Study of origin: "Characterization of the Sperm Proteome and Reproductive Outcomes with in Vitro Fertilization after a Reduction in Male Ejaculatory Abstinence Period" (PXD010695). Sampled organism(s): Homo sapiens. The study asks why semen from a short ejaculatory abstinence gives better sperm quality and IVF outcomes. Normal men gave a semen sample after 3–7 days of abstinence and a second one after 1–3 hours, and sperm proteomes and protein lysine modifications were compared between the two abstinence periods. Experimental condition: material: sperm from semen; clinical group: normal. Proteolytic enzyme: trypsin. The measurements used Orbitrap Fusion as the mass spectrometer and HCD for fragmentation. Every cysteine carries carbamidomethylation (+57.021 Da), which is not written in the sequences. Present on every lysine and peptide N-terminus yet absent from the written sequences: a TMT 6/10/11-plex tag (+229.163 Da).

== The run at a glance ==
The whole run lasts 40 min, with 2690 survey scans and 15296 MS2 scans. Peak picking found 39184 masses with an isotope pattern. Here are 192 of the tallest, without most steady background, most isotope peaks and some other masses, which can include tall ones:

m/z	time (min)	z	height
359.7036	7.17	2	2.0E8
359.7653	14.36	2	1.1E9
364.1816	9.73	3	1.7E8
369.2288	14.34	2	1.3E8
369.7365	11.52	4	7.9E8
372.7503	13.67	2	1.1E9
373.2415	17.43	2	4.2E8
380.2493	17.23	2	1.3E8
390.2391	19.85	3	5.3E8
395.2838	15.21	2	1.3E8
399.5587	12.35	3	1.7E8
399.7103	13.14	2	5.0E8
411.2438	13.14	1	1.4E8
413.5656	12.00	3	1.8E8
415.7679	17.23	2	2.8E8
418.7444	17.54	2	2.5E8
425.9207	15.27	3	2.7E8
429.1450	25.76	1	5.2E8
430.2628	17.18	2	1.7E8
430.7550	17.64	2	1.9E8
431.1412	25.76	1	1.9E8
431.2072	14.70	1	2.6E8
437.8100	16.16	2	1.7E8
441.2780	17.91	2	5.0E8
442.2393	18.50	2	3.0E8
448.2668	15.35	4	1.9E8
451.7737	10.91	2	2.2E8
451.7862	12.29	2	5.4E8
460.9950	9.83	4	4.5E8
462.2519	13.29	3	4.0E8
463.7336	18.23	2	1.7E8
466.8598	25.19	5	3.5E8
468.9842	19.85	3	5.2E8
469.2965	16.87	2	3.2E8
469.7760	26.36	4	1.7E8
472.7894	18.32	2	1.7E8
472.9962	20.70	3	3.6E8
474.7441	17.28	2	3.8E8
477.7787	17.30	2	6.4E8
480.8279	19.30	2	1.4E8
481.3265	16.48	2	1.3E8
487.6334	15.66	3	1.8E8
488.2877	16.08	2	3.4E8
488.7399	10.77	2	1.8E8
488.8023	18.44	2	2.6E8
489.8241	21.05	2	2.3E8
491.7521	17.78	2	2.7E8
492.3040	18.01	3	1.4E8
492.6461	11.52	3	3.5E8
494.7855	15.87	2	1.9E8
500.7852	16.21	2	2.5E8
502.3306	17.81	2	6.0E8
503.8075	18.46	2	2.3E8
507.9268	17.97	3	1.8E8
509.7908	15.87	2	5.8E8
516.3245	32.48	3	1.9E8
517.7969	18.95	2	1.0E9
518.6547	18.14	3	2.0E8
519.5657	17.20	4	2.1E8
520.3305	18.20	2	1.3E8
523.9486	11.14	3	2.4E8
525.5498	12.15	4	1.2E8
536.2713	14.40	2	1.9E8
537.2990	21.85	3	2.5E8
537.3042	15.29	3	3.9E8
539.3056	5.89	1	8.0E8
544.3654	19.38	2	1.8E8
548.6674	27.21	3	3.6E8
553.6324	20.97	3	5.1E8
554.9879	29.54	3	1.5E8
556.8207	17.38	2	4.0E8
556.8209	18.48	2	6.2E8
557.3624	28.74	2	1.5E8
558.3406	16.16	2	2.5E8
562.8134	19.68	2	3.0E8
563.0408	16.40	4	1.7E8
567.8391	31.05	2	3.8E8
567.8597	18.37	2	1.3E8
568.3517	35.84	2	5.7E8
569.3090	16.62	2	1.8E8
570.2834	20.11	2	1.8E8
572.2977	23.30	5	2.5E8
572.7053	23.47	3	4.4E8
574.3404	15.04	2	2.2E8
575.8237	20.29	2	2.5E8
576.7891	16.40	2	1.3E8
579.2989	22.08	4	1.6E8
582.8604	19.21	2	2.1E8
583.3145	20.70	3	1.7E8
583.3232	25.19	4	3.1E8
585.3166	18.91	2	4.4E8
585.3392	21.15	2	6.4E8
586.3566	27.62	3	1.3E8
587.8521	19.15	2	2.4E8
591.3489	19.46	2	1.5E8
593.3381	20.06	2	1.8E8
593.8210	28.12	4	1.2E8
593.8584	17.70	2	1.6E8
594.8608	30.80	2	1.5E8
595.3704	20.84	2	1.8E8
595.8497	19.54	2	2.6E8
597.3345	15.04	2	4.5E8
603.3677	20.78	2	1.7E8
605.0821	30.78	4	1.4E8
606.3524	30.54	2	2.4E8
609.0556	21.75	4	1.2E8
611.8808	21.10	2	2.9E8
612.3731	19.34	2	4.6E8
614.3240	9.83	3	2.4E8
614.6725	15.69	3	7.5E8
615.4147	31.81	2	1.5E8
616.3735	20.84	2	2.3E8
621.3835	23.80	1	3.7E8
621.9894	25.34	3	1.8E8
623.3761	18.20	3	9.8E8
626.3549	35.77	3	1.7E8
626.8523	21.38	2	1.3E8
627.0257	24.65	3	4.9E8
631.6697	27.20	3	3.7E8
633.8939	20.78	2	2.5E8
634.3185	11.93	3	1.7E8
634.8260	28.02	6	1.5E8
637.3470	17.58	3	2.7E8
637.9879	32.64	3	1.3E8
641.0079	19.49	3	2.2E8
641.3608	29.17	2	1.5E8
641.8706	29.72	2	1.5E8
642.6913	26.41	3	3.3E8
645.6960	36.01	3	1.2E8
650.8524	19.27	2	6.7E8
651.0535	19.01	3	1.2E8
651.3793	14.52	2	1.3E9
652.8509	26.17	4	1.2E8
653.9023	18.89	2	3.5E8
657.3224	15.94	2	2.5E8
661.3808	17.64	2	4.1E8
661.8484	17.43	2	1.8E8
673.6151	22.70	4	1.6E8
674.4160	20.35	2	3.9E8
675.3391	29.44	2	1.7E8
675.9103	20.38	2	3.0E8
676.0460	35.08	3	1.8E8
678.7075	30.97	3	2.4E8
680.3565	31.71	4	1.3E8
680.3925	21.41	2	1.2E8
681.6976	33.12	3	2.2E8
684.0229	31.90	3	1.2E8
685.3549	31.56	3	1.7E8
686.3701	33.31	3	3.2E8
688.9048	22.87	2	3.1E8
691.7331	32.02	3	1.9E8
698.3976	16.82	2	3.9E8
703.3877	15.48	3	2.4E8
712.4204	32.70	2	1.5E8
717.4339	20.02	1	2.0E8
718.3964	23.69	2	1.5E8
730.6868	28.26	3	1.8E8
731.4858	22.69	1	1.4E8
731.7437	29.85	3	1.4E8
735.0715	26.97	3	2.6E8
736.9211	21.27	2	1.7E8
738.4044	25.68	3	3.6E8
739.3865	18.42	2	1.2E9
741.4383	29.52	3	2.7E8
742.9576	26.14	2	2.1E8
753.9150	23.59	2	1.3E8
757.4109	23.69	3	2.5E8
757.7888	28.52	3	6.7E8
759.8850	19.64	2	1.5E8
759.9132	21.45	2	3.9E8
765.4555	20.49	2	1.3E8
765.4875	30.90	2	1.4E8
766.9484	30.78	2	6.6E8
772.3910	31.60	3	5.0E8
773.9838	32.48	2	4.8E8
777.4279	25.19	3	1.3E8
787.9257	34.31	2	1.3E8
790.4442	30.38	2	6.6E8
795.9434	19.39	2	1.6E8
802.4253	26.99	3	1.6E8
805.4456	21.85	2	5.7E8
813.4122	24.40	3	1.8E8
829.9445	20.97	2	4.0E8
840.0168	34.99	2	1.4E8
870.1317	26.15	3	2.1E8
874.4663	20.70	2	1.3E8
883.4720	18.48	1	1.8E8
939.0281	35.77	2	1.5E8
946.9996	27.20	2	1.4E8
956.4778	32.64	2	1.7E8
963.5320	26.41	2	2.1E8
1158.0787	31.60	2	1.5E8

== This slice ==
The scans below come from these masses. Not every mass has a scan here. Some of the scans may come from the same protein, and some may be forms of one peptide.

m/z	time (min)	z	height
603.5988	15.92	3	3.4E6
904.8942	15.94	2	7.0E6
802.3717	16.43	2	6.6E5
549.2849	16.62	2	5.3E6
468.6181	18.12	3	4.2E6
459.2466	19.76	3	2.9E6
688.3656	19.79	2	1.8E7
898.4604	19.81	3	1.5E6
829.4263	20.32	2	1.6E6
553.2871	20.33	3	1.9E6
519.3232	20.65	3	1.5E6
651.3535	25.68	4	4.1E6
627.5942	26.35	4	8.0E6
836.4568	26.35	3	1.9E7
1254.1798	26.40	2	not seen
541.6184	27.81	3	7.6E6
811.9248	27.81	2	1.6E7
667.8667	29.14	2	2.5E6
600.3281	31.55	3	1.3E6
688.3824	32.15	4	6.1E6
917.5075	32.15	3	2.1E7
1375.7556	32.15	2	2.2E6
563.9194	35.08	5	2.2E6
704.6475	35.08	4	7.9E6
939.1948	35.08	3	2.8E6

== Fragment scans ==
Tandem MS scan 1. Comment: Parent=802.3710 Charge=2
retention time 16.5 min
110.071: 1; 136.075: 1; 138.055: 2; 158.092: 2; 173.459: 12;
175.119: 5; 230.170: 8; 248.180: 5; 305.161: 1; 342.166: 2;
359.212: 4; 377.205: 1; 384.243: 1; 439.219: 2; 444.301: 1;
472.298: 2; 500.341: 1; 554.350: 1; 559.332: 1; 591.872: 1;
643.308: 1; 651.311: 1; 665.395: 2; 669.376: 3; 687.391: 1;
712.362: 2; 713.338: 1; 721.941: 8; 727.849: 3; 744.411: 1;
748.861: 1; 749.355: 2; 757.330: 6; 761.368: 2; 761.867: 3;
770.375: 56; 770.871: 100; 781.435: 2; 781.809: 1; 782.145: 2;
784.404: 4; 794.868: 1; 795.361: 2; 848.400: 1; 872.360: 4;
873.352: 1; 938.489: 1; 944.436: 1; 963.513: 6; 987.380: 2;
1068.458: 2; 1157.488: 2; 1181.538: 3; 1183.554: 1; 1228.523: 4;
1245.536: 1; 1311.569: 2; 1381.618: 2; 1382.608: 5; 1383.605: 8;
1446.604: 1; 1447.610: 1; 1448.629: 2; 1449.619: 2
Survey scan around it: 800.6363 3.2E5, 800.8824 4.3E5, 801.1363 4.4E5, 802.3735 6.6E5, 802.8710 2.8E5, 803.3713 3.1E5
Sequences that fit:
* ELSQGGCM(ox)SSFR 0.90
Source protein: Transmembrane protein 209 (TMEM209, Q96SK2)
Peak identities: 158.092 [y1-NH3+], 175.119 [y1+], 230.170 [cleaved tag], 305.161 [y2-NH3+], 359.212 [b1+], 444.301 [a2+], 472.298 [b2+], 559.332 [b3+], 669.376 [b4-H2O+], 687.391 [b4+], 744.411 [b5+], 770.375 [precursor-CH4SO++], 770.871 [precursor-CH4SO++ isotope], 784.404 [b6-NH3+], 944.436 [b7-NH3+], 1068.458 [y10-CH4SO+], 1181.538 [y11-CH4SO+], 1228.523 [y11-NH3+], 1245.536 [y11+]

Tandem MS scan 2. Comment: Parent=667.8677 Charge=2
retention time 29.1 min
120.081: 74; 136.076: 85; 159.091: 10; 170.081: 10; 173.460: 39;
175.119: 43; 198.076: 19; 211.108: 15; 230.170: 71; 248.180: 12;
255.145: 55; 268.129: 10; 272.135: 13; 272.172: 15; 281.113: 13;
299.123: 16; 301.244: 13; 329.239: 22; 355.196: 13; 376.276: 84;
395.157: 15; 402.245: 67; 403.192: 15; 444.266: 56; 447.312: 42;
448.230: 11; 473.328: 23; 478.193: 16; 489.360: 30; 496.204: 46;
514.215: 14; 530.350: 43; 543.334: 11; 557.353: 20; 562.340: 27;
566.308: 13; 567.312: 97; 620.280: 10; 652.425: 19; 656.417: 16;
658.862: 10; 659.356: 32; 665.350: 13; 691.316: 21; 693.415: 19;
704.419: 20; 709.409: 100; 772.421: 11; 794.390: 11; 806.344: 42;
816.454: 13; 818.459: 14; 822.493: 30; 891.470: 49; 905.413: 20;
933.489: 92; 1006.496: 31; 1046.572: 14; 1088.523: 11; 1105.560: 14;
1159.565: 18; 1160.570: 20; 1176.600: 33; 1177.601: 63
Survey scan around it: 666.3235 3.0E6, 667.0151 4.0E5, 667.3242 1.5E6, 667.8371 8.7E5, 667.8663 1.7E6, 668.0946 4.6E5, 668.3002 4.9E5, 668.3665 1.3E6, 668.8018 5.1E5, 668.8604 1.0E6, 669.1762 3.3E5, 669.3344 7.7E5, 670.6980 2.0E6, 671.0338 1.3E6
Sequences that fit:
* VDLFNDLNR 0.99
Source protein: C2 domain-containing protein 5 (C2CD5, Q86YS7)
Peak identities: 120.081 [F immonium], 175.119 [y1+], 230.170 [cleaved tag], 272.135 [y2-NH3+], 301.244 [a1+], 329.239 [b1+], 402.245 [y3+], 444.266 [b2+], 557.353 [b3+], 658.862 [precursor-H2O++], 659.356 [precursor-NH3++], 704.419 [b4+], 818.459 [b5+], 891.470 [y7+], 933.489 [b6+], 1006.496 [y8+], 1046.572 [b7+]
Further peaks fit a co-eluting peptide: WELNSGDGAFYGPK (3+), giving 376.276 [y1+], 473.328 [y2+], 530.350 [y3+], 693.415 [y4+], 772.421 [b4+], 1088.523 [b8+], 1159.565 [b9+]

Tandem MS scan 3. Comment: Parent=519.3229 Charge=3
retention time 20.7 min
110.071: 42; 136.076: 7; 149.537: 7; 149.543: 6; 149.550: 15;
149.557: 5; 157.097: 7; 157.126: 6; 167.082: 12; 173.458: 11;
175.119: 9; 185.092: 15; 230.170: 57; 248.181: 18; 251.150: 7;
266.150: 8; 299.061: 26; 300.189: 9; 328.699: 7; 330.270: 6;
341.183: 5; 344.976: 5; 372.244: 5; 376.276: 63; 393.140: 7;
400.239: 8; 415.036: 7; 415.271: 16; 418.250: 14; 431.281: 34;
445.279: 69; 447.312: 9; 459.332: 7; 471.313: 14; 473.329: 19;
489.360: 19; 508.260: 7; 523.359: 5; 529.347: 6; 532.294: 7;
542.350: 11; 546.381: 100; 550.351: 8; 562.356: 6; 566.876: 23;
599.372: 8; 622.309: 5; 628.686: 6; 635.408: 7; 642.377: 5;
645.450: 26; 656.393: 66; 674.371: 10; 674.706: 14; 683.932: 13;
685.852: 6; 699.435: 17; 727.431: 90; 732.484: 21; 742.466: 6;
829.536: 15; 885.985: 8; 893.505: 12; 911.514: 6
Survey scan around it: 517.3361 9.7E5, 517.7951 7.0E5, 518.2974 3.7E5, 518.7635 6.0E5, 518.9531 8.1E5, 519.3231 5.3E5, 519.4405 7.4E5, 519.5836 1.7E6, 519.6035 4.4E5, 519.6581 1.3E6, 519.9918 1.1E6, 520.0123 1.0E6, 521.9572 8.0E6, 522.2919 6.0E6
Sequences that fit:
* AAVAGGAPSVGIK 0.99
Source protein: Proteasome subunit alpha type-2 (PSMA2, P25787)
Peak identities: 157.097 [int VG], 167.082 [int PS-H2O], 185.092 [int PS], 230.170 [cleaved tag], 341.183 [int PSVG], 372.244 [b2+], 376.276 [y1+], 415.271 [y6++], 471.313 [b3+], 489.360 [y2+], 542.350 [b4+], 546.381 [y3+], 599.372 [b5+], 645.450 [y4+], 656.393 [b6+], 699.435 [a7+], 727.431 [b7+], 732.484 [y5+], 829.536 [y6+], 893.505 [b9-H2O+], 911.514 [b9+]

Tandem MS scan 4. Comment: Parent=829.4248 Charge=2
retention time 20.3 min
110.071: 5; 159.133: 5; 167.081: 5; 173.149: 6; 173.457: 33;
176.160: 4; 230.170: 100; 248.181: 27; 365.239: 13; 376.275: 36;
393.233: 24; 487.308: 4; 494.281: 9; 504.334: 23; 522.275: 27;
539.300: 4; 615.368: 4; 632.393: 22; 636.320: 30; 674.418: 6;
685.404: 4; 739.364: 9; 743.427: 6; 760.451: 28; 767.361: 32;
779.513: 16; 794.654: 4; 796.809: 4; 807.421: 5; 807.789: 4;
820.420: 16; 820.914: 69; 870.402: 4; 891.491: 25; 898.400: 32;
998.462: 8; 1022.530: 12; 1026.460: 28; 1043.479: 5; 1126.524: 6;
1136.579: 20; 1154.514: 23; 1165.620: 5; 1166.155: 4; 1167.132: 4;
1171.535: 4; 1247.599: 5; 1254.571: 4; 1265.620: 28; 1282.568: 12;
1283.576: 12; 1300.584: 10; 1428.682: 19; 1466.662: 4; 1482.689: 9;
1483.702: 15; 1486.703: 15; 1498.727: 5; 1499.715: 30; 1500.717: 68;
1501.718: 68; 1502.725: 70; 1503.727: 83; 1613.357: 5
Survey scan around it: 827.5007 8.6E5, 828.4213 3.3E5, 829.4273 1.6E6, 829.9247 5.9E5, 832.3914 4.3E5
Sequences that fit:
* YENMMQQQK 0.99
Source protein: Cilia- and flagella-associated protein 43 (CFAP43, Q8NDM7)
Peak identities: 230.170 [cleaved tag], 365.239 [a1+], 376.275 [y1+], 393.233 [b1+], 487.308 [y2-NH3+], 494.281 [a2+], 504.334 [y2+], 522.275 [b2+], 615.368 [y3-NH3+], 632.393 [y3+], 636.320 [b3+], 739.364 [a4+], 743.427 [y4-NH3+], 760.451 [y4+], 767.361 [b4+], 820.420 [precursor-H2O++], 820.914 [precursor-NH3++], 870.402 [a5+], 891.491 [y5+], 898.400 [b5+], 998.462 [a6+], 1022.530 [y6+], 1026.460 [b6+], 1126.524 [a7+], 1136.579 [y7+], 1154.514 [b7+], 1247.599 [y8-H2O+], 1265.620 [y8+], 1282.568 [b8+], 1283.576 [b8+ isotope]

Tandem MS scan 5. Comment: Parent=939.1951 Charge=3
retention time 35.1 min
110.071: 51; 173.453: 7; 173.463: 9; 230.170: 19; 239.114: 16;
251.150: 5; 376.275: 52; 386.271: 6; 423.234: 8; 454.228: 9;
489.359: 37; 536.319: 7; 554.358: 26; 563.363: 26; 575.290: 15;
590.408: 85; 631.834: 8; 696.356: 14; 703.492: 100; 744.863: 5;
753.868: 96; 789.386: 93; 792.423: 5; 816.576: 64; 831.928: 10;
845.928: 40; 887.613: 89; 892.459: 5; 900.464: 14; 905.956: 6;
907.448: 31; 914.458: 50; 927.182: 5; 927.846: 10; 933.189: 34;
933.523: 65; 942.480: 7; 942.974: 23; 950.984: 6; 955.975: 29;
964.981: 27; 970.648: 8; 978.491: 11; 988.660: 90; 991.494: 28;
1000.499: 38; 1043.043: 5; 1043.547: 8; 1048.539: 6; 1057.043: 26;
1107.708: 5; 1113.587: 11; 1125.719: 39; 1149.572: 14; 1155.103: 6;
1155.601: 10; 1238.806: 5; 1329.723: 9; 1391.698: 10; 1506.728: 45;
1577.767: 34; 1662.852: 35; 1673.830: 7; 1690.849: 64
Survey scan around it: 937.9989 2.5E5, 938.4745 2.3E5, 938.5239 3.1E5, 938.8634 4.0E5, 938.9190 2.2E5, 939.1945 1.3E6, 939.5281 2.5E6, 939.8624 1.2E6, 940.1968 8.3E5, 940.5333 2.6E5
Sequences that fit:
* RYNEDLELEDAIHTAILTLK 0.99
Source protein: Proteasome subunit alpha type-2 (PSMA2, P25787)
Peak identities: 110.071 [H immonium], 230.170 [cleaved tag], 239.114 [int HT], 251.150 [int IH], 376.275 [y1+], 386.271 [b1+], 423.234 [int AIHT], 454.228 [b5++], 489.359 [y2+], 554.358 [y8-H2O++], 563.363 [y8++], 575.290 [b7++], 590.408 [y3+], 631.834 [b8++], 696.356 [b9++], 703.492 [y4+], 744.863 [b10-H2O++], 753.868 [b10++], 789.386 [b11++], 792.423 [b4+], 816.576 [y5+], 845.928 [b12++], 887.613 [y6+], 907.448 [b5+], 914.458 [b13++], 933.189 [precursor-H2O+++], 933.523 [precursor-NH3+++], 955.975 [b14-H2O++], 964.981 [b14++], 970.648 [y7-H2O+], 988.660 [y7+], 991.494 [b15-H2O++], 1000.499 [b15++], 1057.043 [b16++], 1107.708 [y8-H2O+], 1113.587 [b17++], 1125.719 [y8+], 1149.572 [b7+], 1155.103 [b18-H2O++], 1155.601 [b18-NH3++], 1238.806 [y9+], 1391.698 [b9+], 1506.728 [b10+], 1577.767 [b11+], 1662.852 [a12+], 1673.830 [b12-NH3+], 1690.849 [b12+]

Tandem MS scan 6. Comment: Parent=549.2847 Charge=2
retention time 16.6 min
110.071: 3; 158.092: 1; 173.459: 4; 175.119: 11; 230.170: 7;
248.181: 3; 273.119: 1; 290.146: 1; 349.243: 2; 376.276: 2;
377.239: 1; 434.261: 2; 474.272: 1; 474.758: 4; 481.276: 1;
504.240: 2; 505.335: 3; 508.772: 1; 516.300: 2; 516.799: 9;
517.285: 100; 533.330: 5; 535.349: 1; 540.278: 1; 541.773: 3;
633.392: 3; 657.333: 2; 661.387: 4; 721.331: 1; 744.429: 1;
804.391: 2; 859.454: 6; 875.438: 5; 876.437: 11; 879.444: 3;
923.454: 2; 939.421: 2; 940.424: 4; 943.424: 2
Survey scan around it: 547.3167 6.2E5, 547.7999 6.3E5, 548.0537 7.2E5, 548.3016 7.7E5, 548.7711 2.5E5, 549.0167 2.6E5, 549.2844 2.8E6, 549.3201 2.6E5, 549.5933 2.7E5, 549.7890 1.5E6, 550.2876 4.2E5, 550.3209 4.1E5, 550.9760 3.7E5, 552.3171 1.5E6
Sequences that fit:
* FGVQM(ox)DR 0.99
Source protein: Src substrate cortactin (CTTN, Q14247)
Peak identities: 158.092 [y1-NH3+], 175.119 [y1+], 230.170 [cleaved tag], 273.119 [y2-NH3+], 290.146 [y2+], 349.243 [a1+], 377.239 [b1+], 434.261 [b2+], 505.335 [a3+], 517.285 [precursor-CH4SO++], 533.330 [b3+], 540.278 [precursor-H2O++], 633.392 [a4+], 657.333 [y6-CH4SO+], 661.387 [b4+], 721.331 [y6+], 744.429 [b5-CH4SO+], 859.454 [b6-CH4SO+], 923.454 [b6+]

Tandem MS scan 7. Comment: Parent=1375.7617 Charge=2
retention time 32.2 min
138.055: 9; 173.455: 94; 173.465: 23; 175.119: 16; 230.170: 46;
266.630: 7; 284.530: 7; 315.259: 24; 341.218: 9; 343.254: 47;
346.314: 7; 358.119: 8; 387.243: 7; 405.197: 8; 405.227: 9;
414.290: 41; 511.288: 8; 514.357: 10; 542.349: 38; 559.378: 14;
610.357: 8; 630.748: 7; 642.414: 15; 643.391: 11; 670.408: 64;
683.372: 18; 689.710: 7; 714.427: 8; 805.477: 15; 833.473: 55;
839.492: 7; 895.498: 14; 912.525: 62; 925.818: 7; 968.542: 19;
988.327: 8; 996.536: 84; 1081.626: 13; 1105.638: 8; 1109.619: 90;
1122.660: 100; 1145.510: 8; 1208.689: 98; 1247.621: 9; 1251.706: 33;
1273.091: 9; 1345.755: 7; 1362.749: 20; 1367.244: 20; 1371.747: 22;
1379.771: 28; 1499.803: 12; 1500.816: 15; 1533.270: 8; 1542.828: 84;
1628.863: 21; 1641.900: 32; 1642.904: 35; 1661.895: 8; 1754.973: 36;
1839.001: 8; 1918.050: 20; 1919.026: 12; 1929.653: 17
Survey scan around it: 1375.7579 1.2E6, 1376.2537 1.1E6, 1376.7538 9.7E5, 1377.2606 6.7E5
Sequences that fit:
* LAQQYYLVYQEPIPTAQLVQR 0.99
Source protein: Proteasome subunit alpha type-2 (PSMA2, P25787)
Peak identities: 175.119 [y1+], 230.170 [cleaved tag], 315.259 [a1+], 341.218 [int QLV], 343.254 [b1+], 414.290 [b2+], 511.288 [int PTAQL], 514.357 [a3+], 542.349 [b3+], 610.357 [int PTAQLV], 642.414 [a4+], 643.391 [y5+], 670.408 [b4+], 714.427 [y6+], 805.477 [a5+], 833.473 [b5+], 895.498 [y8-NH3+], 912.525 [y8+], 968.542 [a6+], 996.536 [b6+], 1081.626 [a7+], 1105.638 [y10-NH3+], 1109.619 [b7+], 1122.660 [y10+], 1208.689 [b8+], 1251.706 [y11+], 1362.749 [y12-NH3+], 1367.244 [precursor-NH3++], 1371.747 [b9+], 1379.771 [y12+], 1499.803 [b10+], 1500.816 [b10+ isotope], 1542.828 [y13+], 1628.863 [b11+], 1641.900 [y14+], 1642.904 [y14+ isotope], 1754.973 [y15+], 1839.001 [b13+], 1918.050 [y16+], 1919.026 [b14-NH3+]

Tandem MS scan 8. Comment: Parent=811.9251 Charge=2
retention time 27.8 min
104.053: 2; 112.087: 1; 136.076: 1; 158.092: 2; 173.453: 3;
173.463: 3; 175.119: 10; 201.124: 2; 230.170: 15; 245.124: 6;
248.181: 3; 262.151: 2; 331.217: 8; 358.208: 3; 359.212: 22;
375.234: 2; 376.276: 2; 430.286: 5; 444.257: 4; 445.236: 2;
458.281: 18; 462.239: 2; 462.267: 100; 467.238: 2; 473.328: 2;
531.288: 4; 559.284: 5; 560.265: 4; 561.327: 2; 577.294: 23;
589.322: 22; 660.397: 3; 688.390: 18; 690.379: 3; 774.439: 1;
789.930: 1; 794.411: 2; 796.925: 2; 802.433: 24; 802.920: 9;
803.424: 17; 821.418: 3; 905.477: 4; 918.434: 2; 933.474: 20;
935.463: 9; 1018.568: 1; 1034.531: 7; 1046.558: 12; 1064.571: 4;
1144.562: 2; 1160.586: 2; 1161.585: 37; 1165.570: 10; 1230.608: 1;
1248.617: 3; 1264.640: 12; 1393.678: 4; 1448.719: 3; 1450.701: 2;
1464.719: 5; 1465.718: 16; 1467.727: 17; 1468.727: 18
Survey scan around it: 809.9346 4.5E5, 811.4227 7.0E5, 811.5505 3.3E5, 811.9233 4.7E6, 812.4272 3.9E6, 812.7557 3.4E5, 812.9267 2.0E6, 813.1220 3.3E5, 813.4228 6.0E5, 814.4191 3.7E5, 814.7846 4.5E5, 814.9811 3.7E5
Sequences that fit:
* EVMVNMLN(deam)SLSR 0.99
Source protein: Sperm microtubule inner protein 6 (SPMIP6, Q8NCR6)
Peak identities: 104.053 [M immonium], 112.087 [R-NH3 immonium], 158.092 [y1-NH3+], 175.119 [y1+], 201.124 [int SL], 230.170 [cleaved tag], 245.124 [y2-NH3+], 262.151 [y2+], 331.217 [a1+], 358.208 [y3-NH3+], 359.212 [b1+], 375.234 [y3+], 430.286 [a2+], 444.257 [y4-H2O+], 445.236 [y4-NH3+], 458.281 [b2+], 462.267 [y4+], 559.284 [y5-H2O+], 560.265 [y5-NH3+], 561.327 [a3+], 577.294 [y5+], 589.322 [b3+], 660.397 [a4+], 688.390 [b4+], 690.379 [y6+], 774.439 [a5+], 802.433 [b5+], 802.920 [precursor-H2O++], 803.424 [precursor-H2O++ isotope], 821.418 [y7+], 905.477 [a6+], 918.434 [y8-NH3+], 933.474 [b6+], 935.463 [y8+], 1018.568 [a7+], 1034.531 [y9+], 1046.558 [b7+], 1144.562 [b8-NH3+], 1161.585 [b8+], 1165.570 [y10+], 1230.608 [b9-H2O+], 1248.617 [b9+], 1264.640 [y11+]

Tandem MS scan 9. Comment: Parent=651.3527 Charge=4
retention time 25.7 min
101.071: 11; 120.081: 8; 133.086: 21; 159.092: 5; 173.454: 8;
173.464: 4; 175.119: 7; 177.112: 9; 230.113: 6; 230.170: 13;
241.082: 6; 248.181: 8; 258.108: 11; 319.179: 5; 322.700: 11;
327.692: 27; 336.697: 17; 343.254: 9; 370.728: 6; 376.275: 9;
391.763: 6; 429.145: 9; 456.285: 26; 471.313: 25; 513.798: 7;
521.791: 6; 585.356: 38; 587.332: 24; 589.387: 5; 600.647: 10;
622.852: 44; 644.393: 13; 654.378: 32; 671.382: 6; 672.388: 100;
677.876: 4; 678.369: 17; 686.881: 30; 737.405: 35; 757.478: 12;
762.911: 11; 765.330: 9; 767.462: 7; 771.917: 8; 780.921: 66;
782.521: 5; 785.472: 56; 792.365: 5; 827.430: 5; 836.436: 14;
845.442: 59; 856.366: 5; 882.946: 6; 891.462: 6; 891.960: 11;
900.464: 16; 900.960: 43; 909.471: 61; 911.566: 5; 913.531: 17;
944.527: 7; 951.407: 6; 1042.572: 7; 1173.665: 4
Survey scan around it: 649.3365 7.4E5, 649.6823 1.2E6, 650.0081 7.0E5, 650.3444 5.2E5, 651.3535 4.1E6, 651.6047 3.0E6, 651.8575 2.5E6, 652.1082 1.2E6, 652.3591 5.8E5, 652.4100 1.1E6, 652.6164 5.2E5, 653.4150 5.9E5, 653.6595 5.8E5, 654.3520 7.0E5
Sequences that fit:
* LQNSIQESTQAFDEHLKR 0.99
Source protein: Cilia- and flagella-associated protein 43 (CFAP43, Q8NDM7)
Peak identities: 101.071 [Q immonium], 120.081 [F immonium], 175.119 [y1+], 230.113 [int TQ], 230.170 [cleaved tag], 258.108 [int QE], 343.254 [b1+], 391.763 [y4++], 456.285 [y5++], 471.313 [b2+], 513.798 [y6++], 585.356 [b3+], 587.332 [y7++], 622.852 [y8++], 644.393 [a4+], 654.378 [b4-H2O+], 672.388 [b4+], 677.876 [y9-H2O++], 678.369 [y9-NH3++], 686.881 [y9++], 737.405 [y10++], 757.478 [a5+], 767.462 [b5-H2O+], 771.917 [y11-H2O++], 780.921 [y11++], 782.521 [y4+], 785.472 [b5+], 836.436 [y12-H2O++], 845.442 [y12++], 900.464 [y13-H2O++], 900.960 [y13-NH3++], 909.471 [y13++], 911.566 [y5+], 913.531 [b6+], 1042.572 [b7+], 1173.665 [y7+]

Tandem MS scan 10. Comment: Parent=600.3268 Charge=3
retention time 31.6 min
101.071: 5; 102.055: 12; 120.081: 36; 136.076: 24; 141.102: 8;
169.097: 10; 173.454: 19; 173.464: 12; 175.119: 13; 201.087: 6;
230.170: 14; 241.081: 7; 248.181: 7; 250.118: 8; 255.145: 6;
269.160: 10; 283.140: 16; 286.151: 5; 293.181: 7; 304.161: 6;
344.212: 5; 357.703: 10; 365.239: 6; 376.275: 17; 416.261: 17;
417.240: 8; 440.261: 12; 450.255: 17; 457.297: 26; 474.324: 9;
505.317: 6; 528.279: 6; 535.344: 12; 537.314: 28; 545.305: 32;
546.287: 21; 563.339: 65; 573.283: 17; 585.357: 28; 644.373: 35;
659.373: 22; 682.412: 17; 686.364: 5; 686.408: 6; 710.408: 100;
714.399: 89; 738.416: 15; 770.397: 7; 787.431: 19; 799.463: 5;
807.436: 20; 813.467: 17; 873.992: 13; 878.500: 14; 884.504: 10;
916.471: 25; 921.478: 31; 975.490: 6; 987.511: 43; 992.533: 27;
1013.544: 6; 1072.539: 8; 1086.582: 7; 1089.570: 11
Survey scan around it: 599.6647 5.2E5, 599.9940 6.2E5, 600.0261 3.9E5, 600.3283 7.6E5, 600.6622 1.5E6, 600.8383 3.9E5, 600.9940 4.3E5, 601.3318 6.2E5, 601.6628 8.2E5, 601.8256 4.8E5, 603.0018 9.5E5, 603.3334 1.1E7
Sequences that fit:
* YGLFPANYVELRQ 0.99
Source protein: Src substrate cortactin (CTTN, Q14247)
Peak identities: 101.071 [Q immonium], 102.055 [E immonium], 120.081 [F immonium], 136.076 [Y immonium], 141.102 [int PA-CO], 169.097 [int PA], 230.170 [cleaved tag], 283.140 [int PAN], 286.151 [y2-NH3+], 365.239 [a1+], 416.261 [y3+], 450.255 [b2+], 528.279 [y4-NH3+], 535.344 [a3+], 545.305 [y4+], 563.339 [b3+], 644.373 [y5+], 682.412 [a4+], 710.408 [b4+], 807.436 [y6+], 878.500 [b6+], 921.478 [y7+], 975.490 [y8-NH3+], 992.533 [b7+], 1072.539 [y9-NH3+], 1089.570 [y9+]
Further peaks fit a co-eluting peptide: DNNLLGKFDLTGIPPAPR (4+), giving 175.119 [y1+], 440.261 [y4+], 537.314 [y5+], 573.283 [b3+], 686.364 [b4+]

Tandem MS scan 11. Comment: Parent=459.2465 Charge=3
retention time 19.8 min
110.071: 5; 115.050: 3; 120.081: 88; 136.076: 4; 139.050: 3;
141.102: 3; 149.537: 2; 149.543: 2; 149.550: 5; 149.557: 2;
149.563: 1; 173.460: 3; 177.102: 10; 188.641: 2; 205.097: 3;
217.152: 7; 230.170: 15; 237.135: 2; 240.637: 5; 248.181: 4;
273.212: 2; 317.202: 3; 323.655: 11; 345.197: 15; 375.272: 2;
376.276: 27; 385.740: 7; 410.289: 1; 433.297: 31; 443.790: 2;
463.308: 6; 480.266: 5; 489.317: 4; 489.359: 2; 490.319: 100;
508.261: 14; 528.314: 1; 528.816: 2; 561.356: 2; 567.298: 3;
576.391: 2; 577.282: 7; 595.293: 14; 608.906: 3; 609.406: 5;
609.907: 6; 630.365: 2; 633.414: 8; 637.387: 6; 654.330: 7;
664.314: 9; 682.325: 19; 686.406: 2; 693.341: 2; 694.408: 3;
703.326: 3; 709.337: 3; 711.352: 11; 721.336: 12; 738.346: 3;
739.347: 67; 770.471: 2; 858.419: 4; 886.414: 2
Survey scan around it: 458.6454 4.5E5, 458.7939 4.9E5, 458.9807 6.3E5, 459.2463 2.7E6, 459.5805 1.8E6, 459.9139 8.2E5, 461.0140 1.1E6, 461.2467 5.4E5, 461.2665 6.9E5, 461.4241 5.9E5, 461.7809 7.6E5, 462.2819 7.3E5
Sequences that fit:
* DYSSGFGGK 0.99
Source protein: Src substrate cortactin (CTTN, Q14247)
Peak identities: 115.050 [int GG], 120.081 [F immonium], 136.076 [Y immonium], 177.102 [int GF-CO], 188.641 [y1++], 205.097 [int GF], 217.152 [y2++], 230.170 [cleaved tag], 317.202 [a1+], 345.197 [b1+], 376.276 [y1+], 433.297 [y2+], 480.266 [a2+], 490.319 [y3+], 508.261 [b2+], 567.298 [a3+], 577.282 [b3-H2O+], 595.293 [b3+], 637.387 [y4+], 654.330 [a4+], 664.314 [b4-H2O+], 682.325 [b4+], 694.408 [y5+], 711.352 [a5+], 721.336 [b5-H2O+], 739.347 [b5+], 858.419 [a6+], 886.414 [b6+]

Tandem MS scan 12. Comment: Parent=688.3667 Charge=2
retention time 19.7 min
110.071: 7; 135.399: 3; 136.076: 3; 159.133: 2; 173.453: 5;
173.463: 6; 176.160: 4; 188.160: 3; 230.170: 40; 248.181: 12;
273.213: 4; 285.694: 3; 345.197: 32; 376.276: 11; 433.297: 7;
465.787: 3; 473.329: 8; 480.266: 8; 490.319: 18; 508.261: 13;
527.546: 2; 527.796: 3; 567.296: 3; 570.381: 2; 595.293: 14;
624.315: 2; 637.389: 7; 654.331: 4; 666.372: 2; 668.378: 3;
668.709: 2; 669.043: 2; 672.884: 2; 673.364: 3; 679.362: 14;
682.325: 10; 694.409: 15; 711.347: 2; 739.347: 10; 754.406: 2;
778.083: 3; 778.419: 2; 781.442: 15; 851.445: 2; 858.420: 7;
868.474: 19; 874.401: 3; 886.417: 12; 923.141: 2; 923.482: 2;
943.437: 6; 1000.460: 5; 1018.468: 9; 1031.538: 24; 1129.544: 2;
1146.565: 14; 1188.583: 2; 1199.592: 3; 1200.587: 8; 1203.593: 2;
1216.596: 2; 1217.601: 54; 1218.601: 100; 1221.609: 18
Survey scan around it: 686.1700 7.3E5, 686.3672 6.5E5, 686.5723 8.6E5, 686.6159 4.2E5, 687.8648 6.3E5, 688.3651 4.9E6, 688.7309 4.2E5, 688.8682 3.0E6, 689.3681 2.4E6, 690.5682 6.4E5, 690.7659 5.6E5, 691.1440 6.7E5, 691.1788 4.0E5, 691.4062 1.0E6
Same neutral mass as scan 11, at another charge and at about the same time. The peaks in common include scan 11's b4+, b5+, b6+, y1+, y2+, y3+, y4+ and y5+.
Sequences that fit:
* DYSSGFGGK 0.99
Source protein: Src substrate cortactin (CTTN, Q14247)
Peak identities: 136.076 [Y immonium], 230.170 [cleaved tag], 345.197 [b1+], 376.276 [y1+], 433.297 [y2+], 480.266 [a2+], 490.319 [y3+], 508.261 [b2+], 567.296 [a3+], 595.293 [b3+], 637.389 [y4+], 654.331 [a4+], 679.362 [precursor-H2O++], 682.325 [b4+], 694.409 [y5+], 711.347 [a5+], 739.347 [b5+], 781.442 [y6+], 851.445 [y7-NH3+], 858.420 [a6+], 868.474 [y7+], 886.417 [b6+], 943.437 [b7+], 1000.460 [b8+], 1031.538 [y8+]

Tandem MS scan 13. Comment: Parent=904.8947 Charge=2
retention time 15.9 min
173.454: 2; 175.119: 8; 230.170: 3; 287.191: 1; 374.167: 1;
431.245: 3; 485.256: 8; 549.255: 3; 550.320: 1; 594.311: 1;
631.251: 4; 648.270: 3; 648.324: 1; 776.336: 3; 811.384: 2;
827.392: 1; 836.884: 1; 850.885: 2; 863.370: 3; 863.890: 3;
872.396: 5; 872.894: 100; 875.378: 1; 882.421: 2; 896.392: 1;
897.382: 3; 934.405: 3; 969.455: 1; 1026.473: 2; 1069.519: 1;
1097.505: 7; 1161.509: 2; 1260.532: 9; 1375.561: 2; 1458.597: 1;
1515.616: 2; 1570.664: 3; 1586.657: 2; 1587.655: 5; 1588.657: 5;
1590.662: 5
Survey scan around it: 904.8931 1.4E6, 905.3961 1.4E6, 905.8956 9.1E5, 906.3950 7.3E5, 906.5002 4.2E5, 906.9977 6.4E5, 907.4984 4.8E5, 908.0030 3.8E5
Sequences that fit:
* GM(ox)DYYASGAPCTDR 0.99
Source protein: Sperm microtubule inner protein 6 (SPMIP6, Q8NCR6)
Peak identities: 175.119 [y1+], 230.170 [cleaved tag], 287.191 [b1+], 374.167 [y3-NH3+], 485.256 [b3-CH4SO+], 549.255 [b3+], 631.251 [y5-NH3+], 648.324 [b4-CH4SO+], 776.336 [y7+], 811.384 [b5-CH4SO+], 863.370 [y8+], 872.894 [precursor-CH4SO++], 875.378 [b5+], 882.421 [b6-CH4SO+], 934.405 [y9+], 969.455 [b7-CH4SO+], 1026.473 [b8-CH4SO+], 1097.505 [b9-CH4SO+], 1161.509 [b9+], 1260.532 [y11+], 1375.561 [y12+], 1458.597 [y13-CH4SO+], 1570.664 [b13-CH4SO+]

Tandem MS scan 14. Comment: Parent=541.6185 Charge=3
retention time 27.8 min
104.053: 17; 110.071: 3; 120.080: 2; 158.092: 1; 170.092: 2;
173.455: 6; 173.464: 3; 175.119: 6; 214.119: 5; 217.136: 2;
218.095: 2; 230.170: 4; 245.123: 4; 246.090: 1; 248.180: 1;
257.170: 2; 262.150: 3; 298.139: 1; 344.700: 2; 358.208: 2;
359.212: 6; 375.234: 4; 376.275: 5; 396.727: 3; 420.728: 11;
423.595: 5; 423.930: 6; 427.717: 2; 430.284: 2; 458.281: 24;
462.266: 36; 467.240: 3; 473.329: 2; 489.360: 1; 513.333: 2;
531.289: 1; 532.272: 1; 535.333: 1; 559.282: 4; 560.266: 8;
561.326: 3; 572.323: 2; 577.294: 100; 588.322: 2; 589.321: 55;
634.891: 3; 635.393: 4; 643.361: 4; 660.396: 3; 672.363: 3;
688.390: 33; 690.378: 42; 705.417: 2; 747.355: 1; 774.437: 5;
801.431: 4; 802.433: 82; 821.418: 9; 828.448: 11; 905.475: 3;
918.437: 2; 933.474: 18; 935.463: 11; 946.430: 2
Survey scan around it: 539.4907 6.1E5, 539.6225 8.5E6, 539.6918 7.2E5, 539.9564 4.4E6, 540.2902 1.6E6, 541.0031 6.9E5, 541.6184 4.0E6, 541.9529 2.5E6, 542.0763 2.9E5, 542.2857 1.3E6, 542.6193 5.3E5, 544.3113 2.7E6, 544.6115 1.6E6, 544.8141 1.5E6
The same neutral mass as scan 8, at another charge and at about the same time. Shared peaks include scan 8's y1+, y2+, y3+, y4+, y5+, y6+, y7+ and y8+.
Sequences that fit:
* EVMVNMLN(deam)SLSR 0.99
Source protein: Sperm microtubule inner protein 6 (SPMIP6, Q8NCR6)
Peak identities: 104.053 [M immonium], 158.092 [y1-NH3+], 175.119 [y1+], 214.119 [int VN], 218.095 [int NM-CO], 230.170 [cleaved tag], 245.123 [y2-NH3+], 246.090 [int NM], 262.150 [y2+], 358.208 [y3-NH3+], 359.212 [b1+], 375.234 [y3+], 430.284 [a2+], 458.281 [b2+], 462.266 [y4+], 559.282 [y5-H2O+], 560.266 [y5-NH3+], 561.326 [a3+], 577.294 [y5+], 589.321 [b3+], 660.396 [a4+], 672.363 [y6-H2O+], 688.390 [b4+], 690.378 [y6+], 774.437 [a5+], 802.433 [b5+], 821.418 [y7+], 905.475 [a6+], 918.437 [y8-NH3+], 933.474 [b6+], 935.463 [y8+]

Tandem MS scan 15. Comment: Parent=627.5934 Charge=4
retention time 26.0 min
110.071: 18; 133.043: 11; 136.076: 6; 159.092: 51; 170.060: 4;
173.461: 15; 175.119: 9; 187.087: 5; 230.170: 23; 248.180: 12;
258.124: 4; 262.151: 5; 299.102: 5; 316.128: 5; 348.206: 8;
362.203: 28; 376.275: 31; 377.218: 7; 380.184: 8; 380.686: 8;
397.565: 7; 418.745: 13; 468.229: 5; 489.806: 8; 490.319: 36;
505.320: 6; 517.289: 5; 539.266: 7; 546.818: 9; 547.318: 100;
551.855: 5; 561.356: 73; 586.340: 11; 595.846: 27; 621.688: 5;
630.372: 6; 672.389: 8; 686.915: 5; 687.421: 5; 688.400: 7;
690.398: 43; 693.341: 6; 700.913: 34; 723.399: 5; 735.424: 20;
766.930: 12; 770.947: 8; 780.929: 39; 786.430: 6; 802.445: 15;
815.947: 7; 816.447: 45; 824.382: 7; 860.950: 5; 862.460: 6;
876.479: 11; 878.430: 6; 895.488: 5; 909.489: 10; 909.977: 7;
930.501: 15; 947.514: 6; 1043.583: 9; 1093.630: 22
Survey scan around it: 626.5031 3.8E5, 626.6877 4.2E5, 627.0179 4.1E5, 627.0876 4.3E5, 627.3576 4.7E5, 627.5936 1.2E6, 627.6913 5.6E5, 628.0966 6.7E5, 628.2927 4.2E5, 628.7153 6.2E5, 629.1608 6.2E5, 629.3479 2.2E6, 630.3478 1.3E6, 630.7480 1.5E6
Sequences that fit:
* EVYKDPPLCAWEANK 0.99
Source protein: Sperm microtubule inner protein 6 (SPMIP6, Q8NCR6)
Peak identities: 133.043 [C(cam) immonium], 136.076 [Y immonium], 159.092 [W immonium], 230.170 [cleaved tag], 258.124 [int AW], 316.128 [int WE], 376.275 [y1+], 468.229 [int PPLC], 489.806 [b4++], 490.319 [y2+], 539.266 [int PPLCA], 547.318 [b5++], 561.356 [y3+], 595.846 [b6++], 672.389 [y4-H2O+], 690.398 [y4+], 700.913 [b8++], 735.424 [int VYKD], 780.929 [b9++], 816.447 [b10++], 876.479 [y5+], 909.489 [b11++], 947.514 [y6+], 1093.630 [b5+]

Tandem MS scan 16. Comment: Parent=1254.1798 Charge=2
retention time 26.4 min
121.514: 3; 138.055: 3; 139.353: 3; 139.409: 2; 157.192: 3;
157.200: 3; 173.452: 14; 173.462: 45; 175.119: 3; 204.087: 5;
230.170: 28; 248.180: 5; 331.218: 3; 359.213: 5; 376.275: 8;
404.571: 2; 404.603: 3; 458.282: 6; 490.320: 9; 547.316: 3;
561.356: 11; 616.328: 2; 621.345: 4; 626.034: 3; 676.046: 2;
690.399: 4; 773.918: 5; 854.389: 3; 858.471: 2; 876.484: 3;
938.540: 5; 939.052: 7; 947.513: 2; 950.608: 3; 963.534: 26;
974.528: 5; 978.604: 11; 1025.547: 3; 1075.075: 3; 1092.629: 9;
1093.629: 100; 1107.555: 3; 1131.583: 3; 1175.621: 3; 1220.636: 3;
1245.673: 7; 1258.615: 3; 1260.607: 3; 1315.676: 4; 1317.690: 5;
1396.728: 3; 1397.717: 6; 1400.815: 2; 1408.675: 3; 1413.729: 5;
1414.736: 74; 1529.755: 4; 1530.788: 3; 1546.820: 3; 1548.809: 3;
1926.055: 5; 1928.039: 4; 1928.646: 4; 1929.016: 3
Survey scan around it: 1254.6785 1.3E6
The same neutral mass as scan 15, in a different charge state and at about the same time. Shared peaks include that scan's b5+, y1+, y2+, y3+, y4+, y5+ and y6+.
Sequences that fit:
* EVYKDPPLCAWEANK 0.99
Source protein: Sperm microtubule inner protein 6 (SPMIP6, Q8NCR6)
Peak identities: 230.170 [cleaved tag], 331.218 [a1+], 359.213 [b1+], 376.275 [y1+], 458.282 [b2+], 490.320 [y2+], 561.356 [y3+], 621.345 [b3+], 690.399 [y4+], 858.471 [y5-H2O+], 876.484 [y5+], 947.513 [y6+], 950.608 [a4+], 978.604 [b4+], 1025.547 [y13++], 1075.075 [y14++], 1093.629 [b5+], 1107.555 [y7+], 1220.636 [y8+], 1245.673 [precursor-NH3++], 1317.690 [y9+], 1396.728 [y10-H2O+], 1397.717 [y10-NH3+], 1400.815 [b8+], 1414.736 [y10+], 1529.755 [y11+], 1929.016 [b12-H2O+]

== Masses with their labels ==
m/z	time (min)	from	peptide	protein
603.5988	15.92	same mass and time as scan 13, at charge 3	GM(ox)DYYASGAPCTDR	SPMIP6
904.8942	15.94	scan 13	GM(ox)DYYASGAPCTDR	SPMIP6
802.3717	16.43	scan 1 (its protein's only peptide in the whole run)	ELSQGGCM(ox)SSFR	TMEM209 (rests on one peptide)
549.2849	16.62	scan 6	FGVQM(ox)DR	CTTN
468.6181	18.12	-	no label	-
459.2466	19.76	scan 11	DYSSGFGGK	CTTN
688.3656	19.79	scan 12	DYSSGFGGK	CTTN
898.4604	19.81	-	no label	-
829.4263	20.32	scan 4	YENMMQQQK	CFAP43
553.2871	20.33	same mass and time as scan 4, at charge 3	YENMMQQQK	CFAP43
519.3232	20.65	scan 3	AAVAGGAPSVGIK	PSMA2
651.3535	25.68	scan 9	LQNSIQESTQAFDEHLKR	CFAP43
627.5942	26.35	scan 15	EVYKDPPLCAWEANK	SPMIP6
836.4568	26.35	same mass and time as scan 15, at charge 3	EVYKDPPLCAWEANK	SPMIP6
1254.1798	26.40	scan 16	EVYKDPPLCAWEANK	SPMIP6
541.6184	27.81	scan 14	EVMVNMLN(deam)SLSR	SPMIP6
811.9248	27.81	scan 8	EVMVNMLN(deam)SLSR	SPMIP6
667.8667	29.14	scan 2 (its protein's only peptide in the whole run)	VDLFNDLNR	C2CD5 (rests on one peptide)
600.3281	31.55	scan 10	YGLFPANYVELRQ	CTTN
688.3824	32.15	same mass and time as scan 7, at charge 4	LAQQYYLVYQEPIPTAQLVQR	PSMA2
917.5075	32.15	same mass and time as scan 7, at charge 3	LAQQYYLVYQEPIPTAQLVQR	PSMA2
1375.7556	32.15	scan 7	LAQQYYLVYQEPIPTAQLVQR	PSMA2
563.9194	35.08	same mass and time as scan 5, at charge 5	RYNEDLELEDAIHTAILTLK	PSMA2
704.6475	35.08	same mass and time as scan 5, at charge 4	RYNEDLELEDAIHTAILTLK	PSMA2
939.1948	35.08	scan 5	RYNEDLELEDAIHTAILTLK	PSMA2

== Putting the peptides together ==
- Scans 3, 5 and 7: 3 peptides of Proteasome subunit alpha type-2 (PSMA2, P25787). These scans cover residues 27-39, 93-113 and 177-196 of its 234 residues.
- Scans 4 and 9: 2 peptides of Cilia- and flagella-associated protein 43 (CFAP43, Q8NDM7). These scans cover residues 1189-1206 and 1624-1632 of its 1665 residues.
- Scans 6, 10, 11 and 12: 3 peptides of Src substrate cortactin (CTTN, Q14247). These scans cover residues 125-131, 153-161 and 538-550 of its 550 residues.
- Scans 8, 13, 14, 15 and 16: 3 peptides of Sperm microtubule inner protein 6 (SPMIP6, Q8NCR6). These scans cover residues 27-41, 160-171 and 210-223 of its 262 residues.